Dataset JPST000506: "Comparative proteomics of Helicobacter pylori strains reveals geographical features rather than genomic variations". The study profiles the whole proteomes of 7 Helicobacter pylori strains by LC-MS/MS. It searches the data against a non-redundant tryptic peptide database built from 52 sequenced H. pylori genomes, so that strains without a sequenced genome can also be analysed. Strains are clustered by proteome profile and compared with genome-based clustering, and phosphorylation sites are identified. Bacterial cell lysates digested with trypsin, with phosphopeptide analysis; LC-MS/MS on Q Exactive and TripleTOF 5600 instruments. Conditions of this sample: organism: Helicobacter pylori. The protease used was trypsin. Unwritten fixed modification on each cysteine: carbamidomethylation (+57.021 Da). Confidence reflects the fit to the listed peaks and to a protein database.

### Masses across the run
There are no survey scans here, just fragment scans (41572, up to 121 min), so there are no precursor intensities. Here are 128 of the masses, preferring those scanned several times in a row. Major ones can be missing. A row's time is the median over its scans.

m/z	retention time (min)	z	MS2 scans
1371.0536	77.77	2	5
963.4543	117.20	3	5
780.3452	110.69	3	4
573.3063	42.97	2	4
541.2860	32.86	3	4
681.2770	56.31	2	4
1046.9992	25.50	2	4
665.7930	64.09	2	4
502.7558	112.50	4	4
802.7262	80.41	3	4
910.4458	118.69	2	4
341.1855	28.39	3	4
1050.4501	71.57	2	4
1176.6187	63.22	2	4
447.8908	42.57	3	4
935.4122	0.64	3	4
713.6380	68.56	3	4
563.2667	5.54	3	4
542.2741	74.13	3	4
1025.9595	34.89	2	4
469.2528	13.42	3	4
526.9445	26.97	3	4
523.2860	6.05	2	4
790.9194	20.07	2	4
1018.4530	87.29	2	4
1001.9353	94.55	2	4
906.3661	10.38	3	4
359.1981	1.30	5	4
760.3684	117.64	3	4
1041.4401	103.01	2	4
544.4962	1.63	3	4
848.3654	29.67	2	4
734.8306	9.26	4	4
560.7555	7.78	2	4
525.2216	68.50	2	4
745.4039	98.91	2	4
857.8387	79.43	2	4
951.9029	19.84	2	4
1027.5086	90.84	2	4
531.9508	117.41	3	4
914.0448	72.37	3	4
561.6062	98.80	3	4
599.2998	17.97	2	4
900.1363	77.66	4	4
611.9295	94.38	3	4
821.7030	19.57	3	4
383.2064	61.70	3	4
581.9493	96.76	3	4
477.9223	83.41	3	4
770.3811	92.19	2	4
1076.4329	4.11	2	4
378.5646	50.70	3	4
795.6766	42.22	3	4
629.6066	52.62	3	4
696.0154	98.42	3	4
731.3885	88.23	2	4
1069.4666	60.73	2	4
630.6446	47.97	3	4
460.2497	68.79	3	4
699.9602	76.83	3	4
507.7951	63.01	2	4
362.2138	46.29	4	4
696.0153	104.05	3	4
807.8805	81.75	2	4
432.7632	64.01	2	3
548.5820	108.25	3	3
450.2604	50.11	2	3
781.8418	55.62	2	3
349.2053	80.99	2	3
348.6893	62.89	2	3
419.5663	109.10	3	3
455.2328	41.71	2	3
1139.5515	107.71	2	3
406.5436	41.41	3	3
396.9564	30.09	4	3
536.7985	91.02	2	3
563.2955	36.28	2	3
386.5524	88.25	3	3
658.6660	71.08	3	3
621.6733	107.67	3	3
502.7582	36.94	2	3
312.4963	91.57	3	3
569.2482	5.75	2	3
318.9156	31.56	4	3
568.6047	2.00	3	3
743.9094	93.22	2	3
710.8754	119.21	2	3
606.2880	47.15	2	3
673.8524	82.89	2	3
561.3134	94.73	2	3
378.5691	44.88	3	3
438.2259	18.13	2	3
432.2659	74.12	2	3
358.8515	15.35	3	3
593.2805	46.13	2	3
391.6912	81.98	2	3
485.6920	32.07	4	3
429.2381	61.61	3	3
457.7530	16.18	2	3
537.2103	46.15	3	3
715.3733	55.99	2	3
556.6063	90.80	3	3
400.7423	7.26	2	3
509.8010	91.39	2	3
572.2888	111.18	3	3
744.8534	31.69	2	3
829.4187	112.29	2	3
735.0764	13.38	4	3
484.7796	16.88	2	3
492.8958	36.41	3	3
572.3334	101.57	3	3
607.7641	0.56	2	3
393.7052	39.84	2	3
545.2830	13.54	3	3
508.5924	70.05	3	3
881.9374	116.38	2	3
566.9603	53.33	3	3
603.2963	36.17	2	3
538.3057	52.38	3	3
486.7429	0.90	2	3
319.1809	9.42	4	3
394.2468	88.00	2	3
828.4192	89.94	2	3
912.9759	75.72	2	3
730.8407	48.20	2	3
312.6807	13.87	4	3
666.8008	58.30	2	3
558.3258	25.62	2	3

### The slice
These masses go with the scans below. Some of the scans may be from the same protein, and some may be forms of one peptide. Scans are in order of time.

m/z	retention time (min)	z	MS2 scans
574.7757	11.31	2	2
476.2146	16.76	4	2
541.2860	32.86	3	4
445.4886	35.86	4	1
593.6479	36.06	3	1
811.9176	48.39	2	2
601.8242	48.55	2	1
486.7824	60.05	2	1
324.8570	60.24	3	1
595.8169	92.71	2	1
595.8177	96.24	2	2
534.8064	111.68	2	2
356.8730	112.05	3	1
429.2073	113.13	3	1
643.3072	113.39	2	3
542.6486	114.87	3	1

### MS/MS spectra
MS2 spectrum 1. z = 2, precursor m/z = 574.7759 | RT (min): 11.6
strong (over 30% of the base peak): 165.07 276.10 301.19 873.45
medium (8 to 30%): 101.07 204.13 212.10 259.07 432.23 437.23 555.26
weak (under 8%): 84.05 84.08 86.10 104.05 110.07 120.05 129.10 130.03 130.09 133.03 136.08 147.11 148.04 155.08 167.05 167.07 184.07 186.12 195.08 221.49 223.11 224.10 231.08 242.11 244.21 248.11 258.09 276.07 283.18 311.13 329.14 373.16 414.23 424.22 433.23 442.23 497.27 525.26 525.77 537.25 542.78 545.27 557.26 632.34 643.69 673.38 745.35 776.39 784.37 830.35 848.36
Ion assignments: 147.11 -> y1 +K, 204.13 -> y2 +G, 301.19 -> y3 +P, 432.23 -> y4 +M, 632.34 -> y6 +SI, 776.39 -> y8 +GS, 873.45 -> y9 +P, 437.23 -> y9²⁺, 276.10 -> b2 +M(ox)Q, 373.16 -> b3 +P, 848.36 -> b8, 129.10 -> y1-H2O, 130.09 -> y1-NH3, 186.12 -> y2-H2O, 283.18 -> y3-H2O, 212.10 -> b2-CH4SO, 258.09 -> b2-H2O, 259.07 -> b2-NH3, 784.37 -> b8-CH4SO, 830.35 -> b8-H2O, 120.05 -> a1, 248.11 -> a2, 542.78 -> parent-CH4SO²⁺, 155.08 -> int. PG, 224.10 -> int. PGS-H2O, 242.11 -> int. PGS, 329.14 -> int. PGSS, 442.23 -> int. PGSSI, 84.05 -> immonium Q-NH3, 84.08 -> immonium K-NH3, 86.10 -> immonium L/I, 101.07 -> immonium Q, 104.05 -> immonium M
Rank 1: M(ox)QPGSSIMPGK [very strong, 99%]
Protein: Aspartate ammonia-lyase (aspA, Q9ZLI5)

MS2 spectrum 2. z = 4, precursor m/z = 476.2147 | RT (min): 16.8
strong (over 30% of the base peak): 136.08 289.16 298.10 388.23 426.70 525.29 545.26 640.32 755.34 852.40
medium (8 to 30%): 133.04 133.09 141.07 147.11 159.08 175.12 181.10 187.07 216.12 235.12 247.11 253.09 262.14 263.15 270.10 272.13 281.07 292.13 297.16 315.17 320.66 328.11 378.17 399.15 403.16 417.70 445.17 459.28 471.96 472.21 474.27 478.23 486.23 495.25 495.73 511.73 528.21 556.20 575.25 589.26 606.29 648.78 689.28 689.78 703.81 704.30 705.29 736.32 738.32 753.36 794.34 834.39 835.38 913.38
Ion assignments: 175.12 -> y1 +R, 289.16 -> y2 +N, 388.23 -> y3 +V, 525.29 -> y4 +H, 263.15 -> y4²⁺, 640.32 -> y5 +D, 320.66 -> y5²⁺, 755.34 -> y6 +N(deam), 378.17 -> y6²⁺, 852.40 -> y7 +P, 426.70 -> y7²⁺, 575.25 -> y9²⁺ +CH, 648.78 -> y10²⁺ +F, 794.34 -> y12²⁺ +YQ, 315.17 -> b3 +KGE, 478.23 -> b4 +Y, 606.29 -> b5 +Q, 753.36 -> b6 +F, 689.28 -> b11²⁺, 272.13 -> y2-NH3, 738.32 -> y6-NH3, 834.39 -> y7-H2O, 417.70 -> y7-H2O²⁺, 486.23 -> y8-H2O²⁺, 703.81 -> y11-H2O²⁺, 704.30 -> y11-NH3²⁺, 297.16 -> b3-H2O, 589.26 -> b5-NH3, 471.96 -> parent-NH3⁴⁺, 159.08 -> int. GE-CO, 187.07 -> int. GE, 235.12 -> int. HP, 253.09 -> int. DH, 270.10 -> int. CH-CO, 292.13 -> int. YQ, 298.10 -> int. CH, 328.11 -> int. PN(deam)D, 445.17 -> int. FCH, 133.04 -> immonium C(cam), 136.08 -> immonium Y, 472.21 -> parent-NH3⁴⁺ 13C, 689.78 -> b11²⁺ 13C
Rank 1: KGEYQFCHPN(deam)DHVNR [very strong, 99%]
Protein: Aspartate ammonia-lyase (aspA, Q9ZLI5)

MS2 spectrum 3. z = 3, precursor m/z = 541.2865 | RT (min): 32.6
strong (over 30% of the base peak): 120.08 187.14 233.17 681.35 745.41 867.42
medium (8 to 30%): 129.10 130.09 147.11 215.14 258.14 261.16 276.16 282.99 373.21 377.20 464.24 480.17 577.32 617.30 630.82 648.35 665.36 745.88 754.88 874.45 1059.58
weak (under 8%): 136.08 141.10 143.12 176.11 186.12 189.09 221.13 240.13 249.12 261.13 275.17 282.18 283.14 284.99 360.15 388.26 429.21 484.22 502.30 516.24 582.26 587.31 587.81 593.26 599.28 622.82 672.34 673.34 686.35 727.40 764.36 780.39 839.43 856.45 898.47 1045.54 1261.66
Ion assignments: 147.11 -> y1 +K, 276.16 -> y2 +E, 377.20 -> y3 +T, 464.24 -> y4 +S, 577.32 -> y5 +I, 648.35 -> y6 +A, 745.41 -> y7 +P, 373.21 -> y7²⁺, 874.45 -> y8 +E, 1059.58 -> y10 +GK, 587.31 -> y11²⁺ +N, 630.82 -> y12²⁺ +S, 681.35 -> y13²⁺ +T, 754.88 -> y14²⁺ +F, 261.16 -> b2 +IF, 1045.54 -> b10, 129.10 -> y1-H2O, 130.09 -> y1-NH3, 258.14 -> y2-H2O, 727.40 -> y7-H2O, 856.45 -> y8-H2O, 429.21 -> y8-NH3²⁺, 672.34 -> y13-H2O²⁺, 745.88 -> y14-H2O²⁺, 233.17 -> a2, 186.12 -> int. GK, 189.09 -> int. TS, 221.13 -> int. FT-CO, 249.12 -> int. FT, 282.18 -> int. PAI, 360.15 -> int. TSNG, 120.08 -> immonium F
Rank 1: IFTSNGKEPAISTEK [very strong, 99%]
Protein: L-lactate permease (HG562_00650, A0AAE7TS46)

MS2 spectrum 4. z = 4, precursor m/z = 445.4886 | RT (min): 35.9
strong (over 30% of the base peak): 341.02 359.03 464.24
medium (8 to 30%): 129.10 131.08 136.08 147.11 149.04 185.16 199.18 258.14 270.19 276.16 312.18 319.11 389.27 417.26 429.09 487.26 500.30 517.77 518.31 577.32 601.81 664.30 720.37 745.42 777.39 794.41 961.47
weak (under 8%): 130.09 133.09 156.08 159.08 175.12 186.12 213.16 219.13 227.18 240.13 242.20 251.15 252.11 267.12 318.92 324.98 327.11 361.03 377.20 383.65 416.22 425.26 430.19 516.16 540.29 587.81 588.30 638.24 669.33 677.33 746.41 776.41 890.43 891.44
Compared with scan 3, the neutral mass is about 157.09 Da heavier. Recurring here: scan 3's y1, y2, y3, y4, y5 and y7.
Ion assignments: 147.11 -> y1 +K, 276.16 -> y2 +E, 377.20 -> y3 +T, 464.24 -> y4 +S, 577.32 -> y5 +I, 745.42 -> y7 +PA, 270.19 -> b2 +RI, 417.26 -> b3 +F, 518.31 -> b4 +T, 720.37 -> b6 +SN(deam), 777.39 -> b7 +G, 517.77 -> b9²⁺ +KE, 601.81 -> b11²⁺ +PA, 129.10 -> y1-H2O, 130.09 -> y1-NH3, 258.14 -> y2-H2O, 500.30 -> b4-H2O, 242.20 -> a2, 389.27 -> a3, 430.19 -> int. N(deam)GKE
Rank 1: RIFTSN(deam)GKEPAISTEK [very strong, 98%]
Protein: L-lactate permease (HG562_00650, A0AAE7TS46)

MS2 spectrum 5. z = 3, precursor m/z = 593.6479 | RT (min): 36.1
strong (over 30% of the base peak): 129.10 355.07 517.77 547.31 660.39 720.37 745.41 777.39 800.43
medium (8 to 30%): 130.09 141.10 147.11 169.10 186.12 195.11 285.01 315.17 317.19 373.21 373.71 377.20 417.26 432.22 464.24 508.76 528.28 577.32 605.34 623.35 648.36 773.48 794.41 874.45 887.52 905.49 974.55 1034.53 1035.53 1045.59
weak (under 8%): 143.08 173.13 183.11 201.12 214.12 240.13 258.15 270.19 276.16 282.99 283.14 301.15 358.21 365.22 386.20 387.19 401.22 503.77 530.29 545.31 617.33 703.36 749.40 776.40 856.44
Same neutral mass as scan 4, at another charge and at about the same time. The peaks in common include that scan's b7, b9²⁺, y1, y2, y3, y4, y5 and y7.
Ion assignments: 147.11 -> y1 +K, 276.16 -> y2 +E, 377.20 -> y3 +T, 464.24 -> y4 +S, 577.32 -> y5 +I, 648.36 -> y6 +A, 745.41 -> y7 +P, 373.21 -> y7²⁺, 874.45 -> y8 +E, 530.29 -> y10²⁺ +GK, 270.19 -> b2 +RI, 417.26 -> b3 +F, 605.34 -> b5 +TS, 720.37 -> b6 +N(deam), 777.39 -> b7 +G, 905.49 -> b8 +K, 1034.53 -> b9 +E, 517.77 -> b9²⁺, 129.10 -> y1-H2O, 130.09 -> y1-NH3, 258.15 -> y2-H2O, 856.44 -> y8-H2O, 508.76 -> b9-H2O²⁺, 749.40 -> a7, 141.10 -> int. PA-CO, 169.10 -> int. PA, 173.13 -> int. IS-CO, 183.11 -> int. IS-H2O, 186.12 -> int. GK, 201.12 -> int. IS, 301.15 -> int. N(deam)GK, 315.17 -> int. GKE, 1035.53 -> b9 13C
Rank 1: RIFTSN(deam)GKEPAISTEK [very strong, 99%]
Protein: L-lactate permease (HG562_00650, A0AAE7TS46)

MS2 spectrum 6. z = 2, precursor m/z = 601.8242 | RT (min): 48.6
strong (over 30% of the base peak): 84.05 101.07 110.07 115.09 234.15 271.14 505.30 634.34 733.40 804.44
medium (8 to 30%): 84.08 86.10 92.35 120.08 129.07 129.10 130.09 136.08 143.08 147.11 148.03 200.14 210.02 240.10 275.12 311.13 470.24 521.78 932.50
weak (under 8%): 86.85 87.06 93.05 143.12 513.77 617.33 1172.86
Ion assignments: 147.11 -> y1 +K, 234.15 -> y2 +S, 505.30 -> y5 +SAL, 634.34 -> y6 +E, 733.40 -> y7 +V, 804.44 -> y8 +A, 932.50 -> y9 +Q, 143.08 -> b2 +AA, 271.14 -> b3 +Q, 470.24 -> b5 +QA, 129.10 -> y1-H2O, 130.09 -> y1-NH3, 521.78 -> y10-H2O²⁺, 115.09 -> a2, 84.05 -> immonium E-H2O, 84.08 -> immonium K-NH3, 86.10 -> immonium L/I, 101.07 -> immonium Q
Rank 1: AAQQAVESALSK [very strong, 99%]
Protein: Small ribosomal subunit protein uS11 (rpsK, Q9ZJT3)

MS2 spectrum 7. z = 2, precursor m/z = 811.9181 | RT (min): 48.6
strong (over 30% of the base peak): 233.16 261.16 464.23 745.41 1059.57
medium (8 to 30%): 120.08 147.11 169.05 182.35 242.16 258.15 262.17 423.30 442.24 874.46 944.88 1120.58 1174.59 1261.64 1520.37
Compared with scan 3, this peptide measures about 0.98 Da heavier. Shared peaks include scan 3's b2, y1, y4, y7, y8 and y10.
Ion assignments: 147.11 -> y1 +K, 464.23 -> y4 +STE, 745.41 -> y7 +PAI, 874.46 -> y8 +E, 1059.57 -> y10 +GK, 1174.59 -> y11 +N(deam), 1261.64 -> y12 +S, 261.16 -> b2 +IF, 258.15 -> y2-H2O, 233.16 -> a2, 120.08 -> immonium F
Rank 1: IFTSN(deam)GKEPAISTEK [strong, 85%]
Protein: L-lactate permease (HG562_00650, A0AAE7TS46)

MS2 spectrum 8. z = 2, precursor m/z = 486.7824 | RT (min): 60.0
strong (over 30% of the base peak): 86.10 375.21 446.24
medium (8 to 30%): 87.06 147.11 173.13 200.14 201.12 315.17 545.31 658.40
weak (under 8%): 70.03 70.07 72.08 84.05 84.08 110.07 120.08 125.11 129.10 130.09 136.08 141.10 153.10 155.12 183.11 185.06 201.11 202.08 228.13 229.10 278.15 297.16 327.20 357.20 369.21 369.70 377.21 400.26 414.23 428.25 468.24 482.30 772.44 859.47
Ion assignments: 147.11 -> y1 +K, 278.15 -> y2 +M, 375.21 -> y3 +P, 446.24 -> y4 +A, 545.31 -> y5 +V, 658.40 -> y6 +L, 772.44 -> y7 +N, 859.47 -> y8 +S, 201.12 -> b2 +LS, 315.17 -> b3 +N, 129.10 -> y1-H2O, 130.09 -> y1-NH3, 357.20 -> y3-H2O, 183.11 -> b2-H2O, 297.16 -> b3-H2O, 173.13 -> a2, 200.14 -> int. NL-CO, 201.11 -> int. PM-CO, 202.08 -> int. SN, 228.13 -> int. NL, 229.10 -> int. PM, 327.20 -> int. NLV, 414.23 -> int. SNLV, 70.07 -> immonium P, 72.08 -> immonium V, 84.08 -> immonium K-NH3, 86.10 -> immonium L/I, 87.06 -> immonium N
Rank 1: LSNLVAPMK [very strong, 99%]
Protein: Aspartate ammonia-lyase (aspA, Q9ZLI5)

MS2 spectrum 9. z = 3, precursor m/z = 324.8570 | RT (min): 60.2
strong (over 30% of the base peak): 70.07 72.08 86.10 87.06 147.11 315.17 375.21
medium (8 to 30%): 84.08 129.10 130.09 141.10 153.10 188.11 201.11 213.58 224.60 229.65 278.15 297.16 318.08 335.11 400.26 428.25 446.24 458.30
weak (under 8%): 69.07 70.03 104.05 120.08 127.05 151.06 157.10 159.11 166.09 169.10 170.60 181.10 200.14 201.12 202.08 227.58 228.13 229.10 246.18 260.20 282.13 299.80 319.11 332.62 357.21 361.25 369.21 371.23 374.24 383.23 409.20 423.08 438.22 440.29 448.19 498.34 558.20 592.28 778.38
The same neutral mass as scan 8, in a different charge state and at about the same time. Shared peaks include scan 8's b2, b3, y1, y2, y3 and y4.
Ion assignments: 147.11 -> y1 +K, 278.15 -> y2 +M, 375.21 -> y3 +P, 188.11 -> y3²⁺, 446.24 -> y4 +A, 201.12 -> b2 +LS, 315.17 -> b3 +N, 428.25 -> b4 +L, 129.10 -> y1-H2O, 130.09 -> y1-NH3, 297.16 -> b3-H2O, 400.26 -> a4, 141.10 -> int. AP-CO, 169.10 -> int. AP, 200.14 -> int. NL-CO, 201.11 -> int. PM-CO, 202.08 -> int. SN, 228.13 -> int. NL, 229.10 -> int. PM, 70.07 -> immonium P, 72.08 -> immonium V, 84.08 -> immonium K-NH3, 86.10 -> immonium L/I, 87.06 -> immonium N, 104.05 -> immonium M
Rank 1: LSNLVAPMK [very strong, 99%]
Protein: Aspartate ammonia-lyase (aspA, Q9ZLI5)

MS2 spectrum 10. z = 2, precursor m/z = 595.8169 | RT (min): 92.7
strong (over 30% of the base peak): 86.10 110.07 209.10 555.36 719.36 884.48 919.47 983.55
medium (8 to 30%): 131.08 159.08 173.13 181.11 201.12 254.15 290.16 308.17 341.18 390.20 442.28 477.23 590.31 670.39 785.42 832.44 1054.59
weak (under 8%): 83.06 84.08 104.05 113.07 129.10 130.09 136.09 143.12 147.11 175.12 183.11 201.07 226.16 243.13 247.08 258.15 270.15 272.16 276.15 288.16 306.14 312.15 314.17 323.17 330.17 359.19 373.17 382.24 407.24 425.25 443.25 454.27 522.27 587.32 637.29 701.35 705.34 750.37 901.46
Ion assignments: 147.11 -> y1 +K, 276.15 -> y2 +E, 390.20 -> y3 +N, 477.23 -> y4 +S, 590.31 -> y5 +L, 719.36 -> y6 +E, 832.44 -> y7 +L, 919.47 -> y8 +S, 159.08 -> b2 +AS, 272.16 -> b3 +I, 359.19 -> b4 +S, 129.10 -> y1-H2O, 130.09 -> y1-NH3, 258.15 -> y2-H2O, 373.17 -> y3-NH3, 701.35 -> y6-H2O, 901.46 -> y8-H2O, 254.15 -> b3-H2O, 341.18 -> b4-H2O, 454.27 -> b5-H2O, 131.08 -> a2, 173.13 -> int. SI-CO, 183.11 -> int. SI-H2O, 201.12 -> int. SI, 243.13 -> int. LE, 270.15 -> int. SIS-H2O, 288.16 -> int. SIS, 312.15 -> int. SLE-H2O, 330.17 -> int. SLE, 443.25 -> int. ISLE, 84.08 -> immonium K-NH3, 86.10 -> immonium L/I
Rank 1: ASISLELSNEK [very strong, 99%]
Protein: Flagellar protein FliL (fliL, A0AB37V1A8)

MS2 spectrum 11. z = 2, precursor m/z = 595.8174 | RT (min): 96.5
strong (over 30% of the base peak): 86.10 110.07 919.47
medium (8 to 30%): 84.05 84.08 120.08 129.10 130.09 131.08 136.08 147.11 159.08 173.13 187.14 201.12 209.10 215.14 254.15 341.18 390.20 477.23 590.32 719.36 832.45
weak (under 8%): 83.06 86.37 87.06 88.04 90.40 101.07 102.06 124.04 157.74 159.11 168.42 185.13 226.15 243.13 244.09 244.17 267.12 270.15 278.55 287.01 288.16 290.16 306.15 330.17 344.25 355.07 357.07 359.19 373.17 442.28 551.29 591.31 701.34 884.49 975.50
Same precursor as scan 10, but 4 min later. The peaks in common include that scan's b4, y1, y3, y4, y5, y6, y7 and y8.
Ion assignments: 147.11 -> y1 +K, 390.20 -> y3 +NE, 477.23 -> y4 +S, 590.32 -> y5 +L, 719.36 -> y6 +E, 832.45 -> y7 +L, 919.47 -> y8 +S, 159.08 -> b2 +AS, 359.19 -> b4 +IS, 129.10 -> y1-H2O, 130.09 -> y1-NH3, 373.17 -> y3-NH3, 701.34 -> y6-H2O, 551.29 -> y10-H2O²⁺, 254.15 -> b3-H2O, 341.18 -> b4-H2O, 131.08 -> a2, 244.17 -> a3, 173.13 -> int. SI-CO, 201.12 -> int. SI, 215.14 -> int. LE-CO, 243.13 -> int. LE, 244.09 -> int. NE, 270.15 -> int. SIS-H2O, 288.16 -> int. SIS, 330.17 -> int. SLE, 84.05 -> immonium E-H2O, 84.08 -> immonium K-NH3, 86.10 -> immonium L/I, 87.06 -> immonium N, 102.06 -> immonium E
Rank 1: ASISLELSNEK [very strong, 99%]
Protein: Flagellar protein FliL (fliL, A0AB37V1A8)

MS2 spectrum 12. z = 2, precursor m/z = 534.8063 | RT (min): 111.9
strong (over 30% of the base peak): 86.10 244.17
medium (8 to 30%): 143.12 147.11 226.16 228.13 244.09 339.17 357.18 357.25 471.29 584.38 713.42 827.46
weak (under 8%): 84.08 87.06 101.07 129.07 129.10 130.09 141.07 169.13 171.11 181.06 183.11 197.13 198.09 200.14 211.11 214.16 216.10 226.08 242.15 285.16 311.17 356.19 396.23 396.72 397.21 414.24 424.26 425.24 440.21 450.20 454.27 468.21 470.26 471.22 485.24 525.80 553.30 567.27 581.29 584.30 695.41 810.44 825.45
Ion assignments: 147.11 -> y1 +K, 244.17 -> y2 +P, 357.25 -> y3 +L, 471.29 -> y4 +N, 584.38 -> y5 +I, 713.42 -> y6 +E, 827.46 -> y7 +N, 129.07 -> b2 +AG, 242.15 -> b3 +L, 356.19 -> b4 +N, 485.24 -> b5 +E, 825.45 -> b8 +INL, 129.10 -> y1-H2O, 130.09 -> y1-NH3, 226.16 -> y2-H2O, 454.27 -> y4-NH3, 695.41 -> y6-H2O, 810.44 -> y7-NH3, 339.17 -> b4-NH3, 468.21 -> b5-NH3, 581.29 -> b6-NH3, 101.07 -> a2, 214.16 -> a3, 525.80 -> parent-H2O²⁺, 143.12 -> int. GL-CO, 171.11 -> int. GL, 200.14 -> int. LN-CO, 216.10 -> int. NE-CO, 226.08 -> int. NE-H2O, 228.13 -> int. LN, 244.09 -> int. NE, 285.16 -> int. GLN, 357.18 -> int. LNE, 470.26 -> int. LNEI, 471.22 -> int. NEIN, 84.08 -> immonium K-NH3, 86.10 -> immonium L/I, 87.06 -> immonium N
Rank 1: AGLNEINLPK [very strong, 99%]
Protein: Aspartate ammonia-lyase (aspA, Q9ZLI5)

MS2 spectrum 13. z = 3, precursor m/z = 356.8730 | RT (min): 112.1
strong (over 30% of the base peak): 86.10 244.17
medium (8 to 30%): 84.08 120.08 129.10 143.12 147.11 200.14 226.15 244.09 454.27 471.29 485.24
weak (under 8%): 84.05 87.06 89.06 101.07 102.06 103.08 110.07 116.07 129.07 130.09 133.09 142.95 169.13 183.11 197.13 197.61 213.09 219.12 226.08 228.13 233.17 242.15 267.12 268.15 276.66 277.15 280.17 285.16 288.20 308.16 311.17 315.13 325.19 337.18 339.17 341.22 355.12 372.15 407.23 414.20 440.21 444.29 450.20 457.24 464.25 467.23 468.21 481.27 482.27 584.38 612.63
Same neutral mass as scan 12, at another charge and at about the same time. Recurring here: scan 12's b2, b3, b5, y1, y2, y4 and y5.
Ion assignments: 147.11 -> y1 +K, 244.17 -> y2 +P, 471.29 -> y4 +NL, 584.38 -> y5 +I, 129.07 -> b2 +AG, 242.15 -> b3 +L, 485.24 -> b5 +NE, 129.10 -> y1-H2O, 130.09 -> y1-NH3, 226.15 -> y2-H2O, 454.27 -> y4-NH3, 339.17 -> b4-NH3, 467.23 -> b5-H2O, 468.21 -> b5-NH3, 101.07 -> a2, 457.24 -> a5, 200.14 -> int. LN-CO, 226.08 -> int. NE-H2O, 228.13 -> int. LN, 244.09 -> int. NE, 285.16 -> int. GLN, 325.19 -> int. NLP, 341.22 -> int. INL, 414.20 -> int. GLNE, 84.05 -> immonium E-H2O, 84.08 -> immonium K-NH3, 86.10 -> immonium L/I, 87.06 -> immonium N, 102.06 -> immonium E
Rank 1: AGLNEINLPK [very strong, 99%]
Protein: Aspartate ammonia-lyase (aspA, Q9ZLI5)

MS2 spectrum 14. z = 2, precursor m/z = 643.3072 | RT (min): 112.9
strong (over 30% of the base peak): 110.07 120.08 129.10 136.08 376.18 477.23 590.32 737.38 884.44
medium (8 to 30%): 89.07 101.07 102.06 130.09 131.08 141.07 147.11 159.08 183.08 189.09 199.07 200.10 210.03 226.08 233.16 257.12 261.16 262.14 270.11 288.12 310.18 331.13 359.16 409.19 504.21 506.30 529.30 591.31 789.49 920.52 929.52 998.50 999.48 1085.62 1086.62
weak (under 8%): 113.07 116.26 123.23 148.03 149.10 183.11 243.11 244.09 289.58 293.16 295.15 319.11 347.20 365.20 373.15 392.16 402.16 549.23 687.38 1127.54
Ion assignments: 147.11 -> y1 +K, 262.14 -> y2 +D, 376.18 -> y3 +N, 477.23 -> y4 +T, 590.32 -> y5 +I, 737.38 -> y6 +F, 884.44 -> y7 +F, 998.50 -> y8 +N, 1127.54 -> y9 +E, 159.08 -> b2 +AS, 288.12 -> b3 +E, 402.16 -> b4 +N, 549.23 -> b5 +F, 129.10 -> y1-H2O, 130.09 -> y1-NH3, 359.16 -> y3-NH3, 141.07 -> b2-H2O, 270.11 -> b3-H2O, 131.08 -> a2, 226.08 -> int. EN-H2O, 233.16 -> int. FI-CO, 244.09 -> int. EN, 261.16 -> int. FI, 295.15 -> int. FF, 331.13 -> int. SEN, 409.19 -> int. NFF, 102.06 -> immonium E, 120.08 -> immonium F
Rank 1: ASENFFITNDK [very strong, 99%]
Protein: Aspartate ammonia-lyase (aspA, Q9ZLI5)

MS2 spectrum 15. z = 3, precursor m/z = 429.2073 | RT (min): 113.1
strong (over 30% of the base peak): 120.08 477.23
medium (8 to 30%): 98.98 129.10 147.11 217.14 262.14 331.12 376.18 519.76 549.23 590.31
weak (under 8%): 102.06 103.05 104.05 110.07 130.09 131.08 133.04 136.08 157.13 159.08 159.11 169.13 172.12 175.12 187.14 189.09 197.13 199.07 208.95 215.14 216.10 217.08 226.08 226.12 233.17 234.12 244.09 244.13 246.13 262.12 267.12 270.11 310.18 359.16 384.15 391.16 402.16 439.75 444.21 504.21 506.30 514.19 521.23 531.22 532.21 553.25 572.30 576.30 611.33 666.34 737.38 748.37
Same neutral mass as scan 14, in a different charge state and at about the same time. Recurring here: scan 14's b4, b5, y1, y2, y3, y4, y5 and y6.
Ion assignments: 147.11 -> y1 +K, 262.14 -> y2 +D, 376.18 -> y3 +N, 477.23 -> y4 +T, 590.31 -> y5 +I, 737.38 -> y6 +F, 159.08 -> b2 +AS, 402.16 -> b4 +EN, 549.23 -> b5 +F, 129.10 -> y1-H2O, 130.09 -> y1-NH3, 244.13 -> y2-H2O, 359.16 -> y3-NH3, 572.30 -> y5-H2O, 270.11 -> b3-H2O, 384.15 -> b4-H2O, 531.22 -> b5-H2O, 532.21 -> b5-NH3, 131.08 -> a2, 521.23 -> a5, 187.14 -> int. IT-CO, 189.09 -> int. SE-CO, 197.13 -> int. IT-H2O, 199.07 -> int. SE-H2O, 215.14 -> int. IT, 216.10 -> int. TN, 217.08 -> int. SE, 226.08 -> int. EN-H2O, 234.12 -> int. NF-CO, 244.09 -> int. EN, 262.12 -> int. NF, 331.12 -> int. SEN, 391.16 -> int. ENF, 444.21 -> int. ITND, 102.06 -> immonium E, 120.08 -> immonium F
Rank 1: ASENFFITNDK [very strong, 99%]
Protein: Aspartate ammonia-lyase (aspA, Q9ZLI5)

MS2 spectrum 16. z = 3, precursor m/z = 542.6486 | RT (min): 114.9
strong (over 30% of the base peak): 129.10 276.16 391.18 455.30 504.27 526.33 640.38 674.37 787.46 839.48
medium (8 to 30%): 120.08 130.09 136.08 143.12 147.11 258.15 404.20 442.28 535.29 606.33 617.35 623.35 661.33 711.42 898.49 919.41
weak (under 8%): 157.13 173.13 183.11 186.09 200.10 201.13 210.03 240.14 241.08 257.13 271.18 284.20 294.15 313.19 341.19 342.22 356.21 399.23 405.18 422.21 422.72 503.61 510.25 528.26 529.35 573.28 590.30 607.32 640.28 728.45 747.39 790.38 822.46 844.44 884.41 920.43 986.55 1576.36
Ion assignments: 147.11 -> y1 +K, 276.16 -> y2 +E, 391.18 -> y3 +D, 504.27 -> y4 +I, 617.35 -> y5 +L, 674.37 -> y6 +G, 787.46 -> y7 +L, 986.55 -> y9 +AQ, 271.18 -> b3 +KAA, 342.22 -> b4 +A, 455.30 -> b5 +L, 526.33 -> b6 +A, 640.38 -> b7 +N, 711.42 -> b8 +A, 356.21 -> b8²⁺, 839.48 -> b9 +Q, 129.10 -> y1-H2O, 130.09 -> y1-NH3, 258.15 -> y2-H2O, 898.49 -> y8-NH3, 183.11 -> b2-NH3, 623.35 -> b7-NH3, 822.46 -> b9-NH3, 186.09 -> int. AN, 200.10 -> int. AQ, 257.13 -> int. ANA, 284.20 -> int. LGL, 313.19 -> int. AQL, 399.23 -> int. GLID
Rank 1: KAAALANAQLGLIDEK [strong, 90%]
Protein: Aspartate ammonia-lyase (aspA, Q9ZLI5)
Likely also present: KAENFAEEVALQM(ox)K [z=3] - 294.15 -> y2, 422.21 -> y3, 535.29 -> y4, 590.30 -> b5, 606.33 -> y5, 661.33 -> b6, 790.38 -> b7

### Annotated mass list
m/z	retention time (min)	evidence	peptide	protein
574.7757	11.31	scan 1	M(ox)QPGSSIMPGK	aspA
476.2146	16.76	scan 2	KGEYQFCHPN(deam)DHVNR	aspA
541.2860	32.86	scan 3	IFTSNGKEPAISTEK	L-lactate permease (A0AAE7TS46)
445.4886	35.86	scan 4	RIFTSN(deam)GKEPAISTEK	L-lactate permease (A0AAE7TS46)
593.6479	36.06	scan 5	RIFTSN(deam)GKEPAISTEK	L-lactate permease (A0AAE7TS46)
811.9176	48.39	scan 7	IFTSN(deam)GKEPAISTEK	L-lactate permease (A0AAE7TS46)
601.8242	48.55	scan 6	AAQQAVESALSK	rpsK
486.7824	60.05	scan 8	LSNLVAPMK	aspA
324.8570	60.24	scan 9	LSNLVAPMK	aspA
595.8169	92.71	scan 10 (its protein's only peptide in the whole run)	ASISLELSNEK	fliL (rests on one peptide)
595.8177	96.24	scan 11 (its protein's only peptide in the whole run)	ASISLELSNEK	fliL (rests on one peptide)
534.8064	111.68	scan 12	AGLNEINLPK	aspA
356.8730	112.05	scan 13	AGLNEINLPK	aspA
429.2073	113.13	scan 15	ASENFFITNDK	aspA
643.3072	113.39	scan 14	ASENFFITNDK	aspA
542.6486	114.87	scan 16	KAAALANAQLGLIDEK	aspA

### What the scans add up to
- Scans 1, 2, 8, 9, 12, 13, 14, 15 and 16: 6 peptides of Aspartate ammonia-lyase (aspA, Q9ZLI5). These scans cover residues 26-36, 52-67, 121-135, 155-163 and 302-322 of its 468 residues.
- Scans 3, 4, 5 and 7: 2 peptides of L-lactate permease (HG562_00650, A0AAE7TS46). These scans cover residues 272-287 of its 549 residues.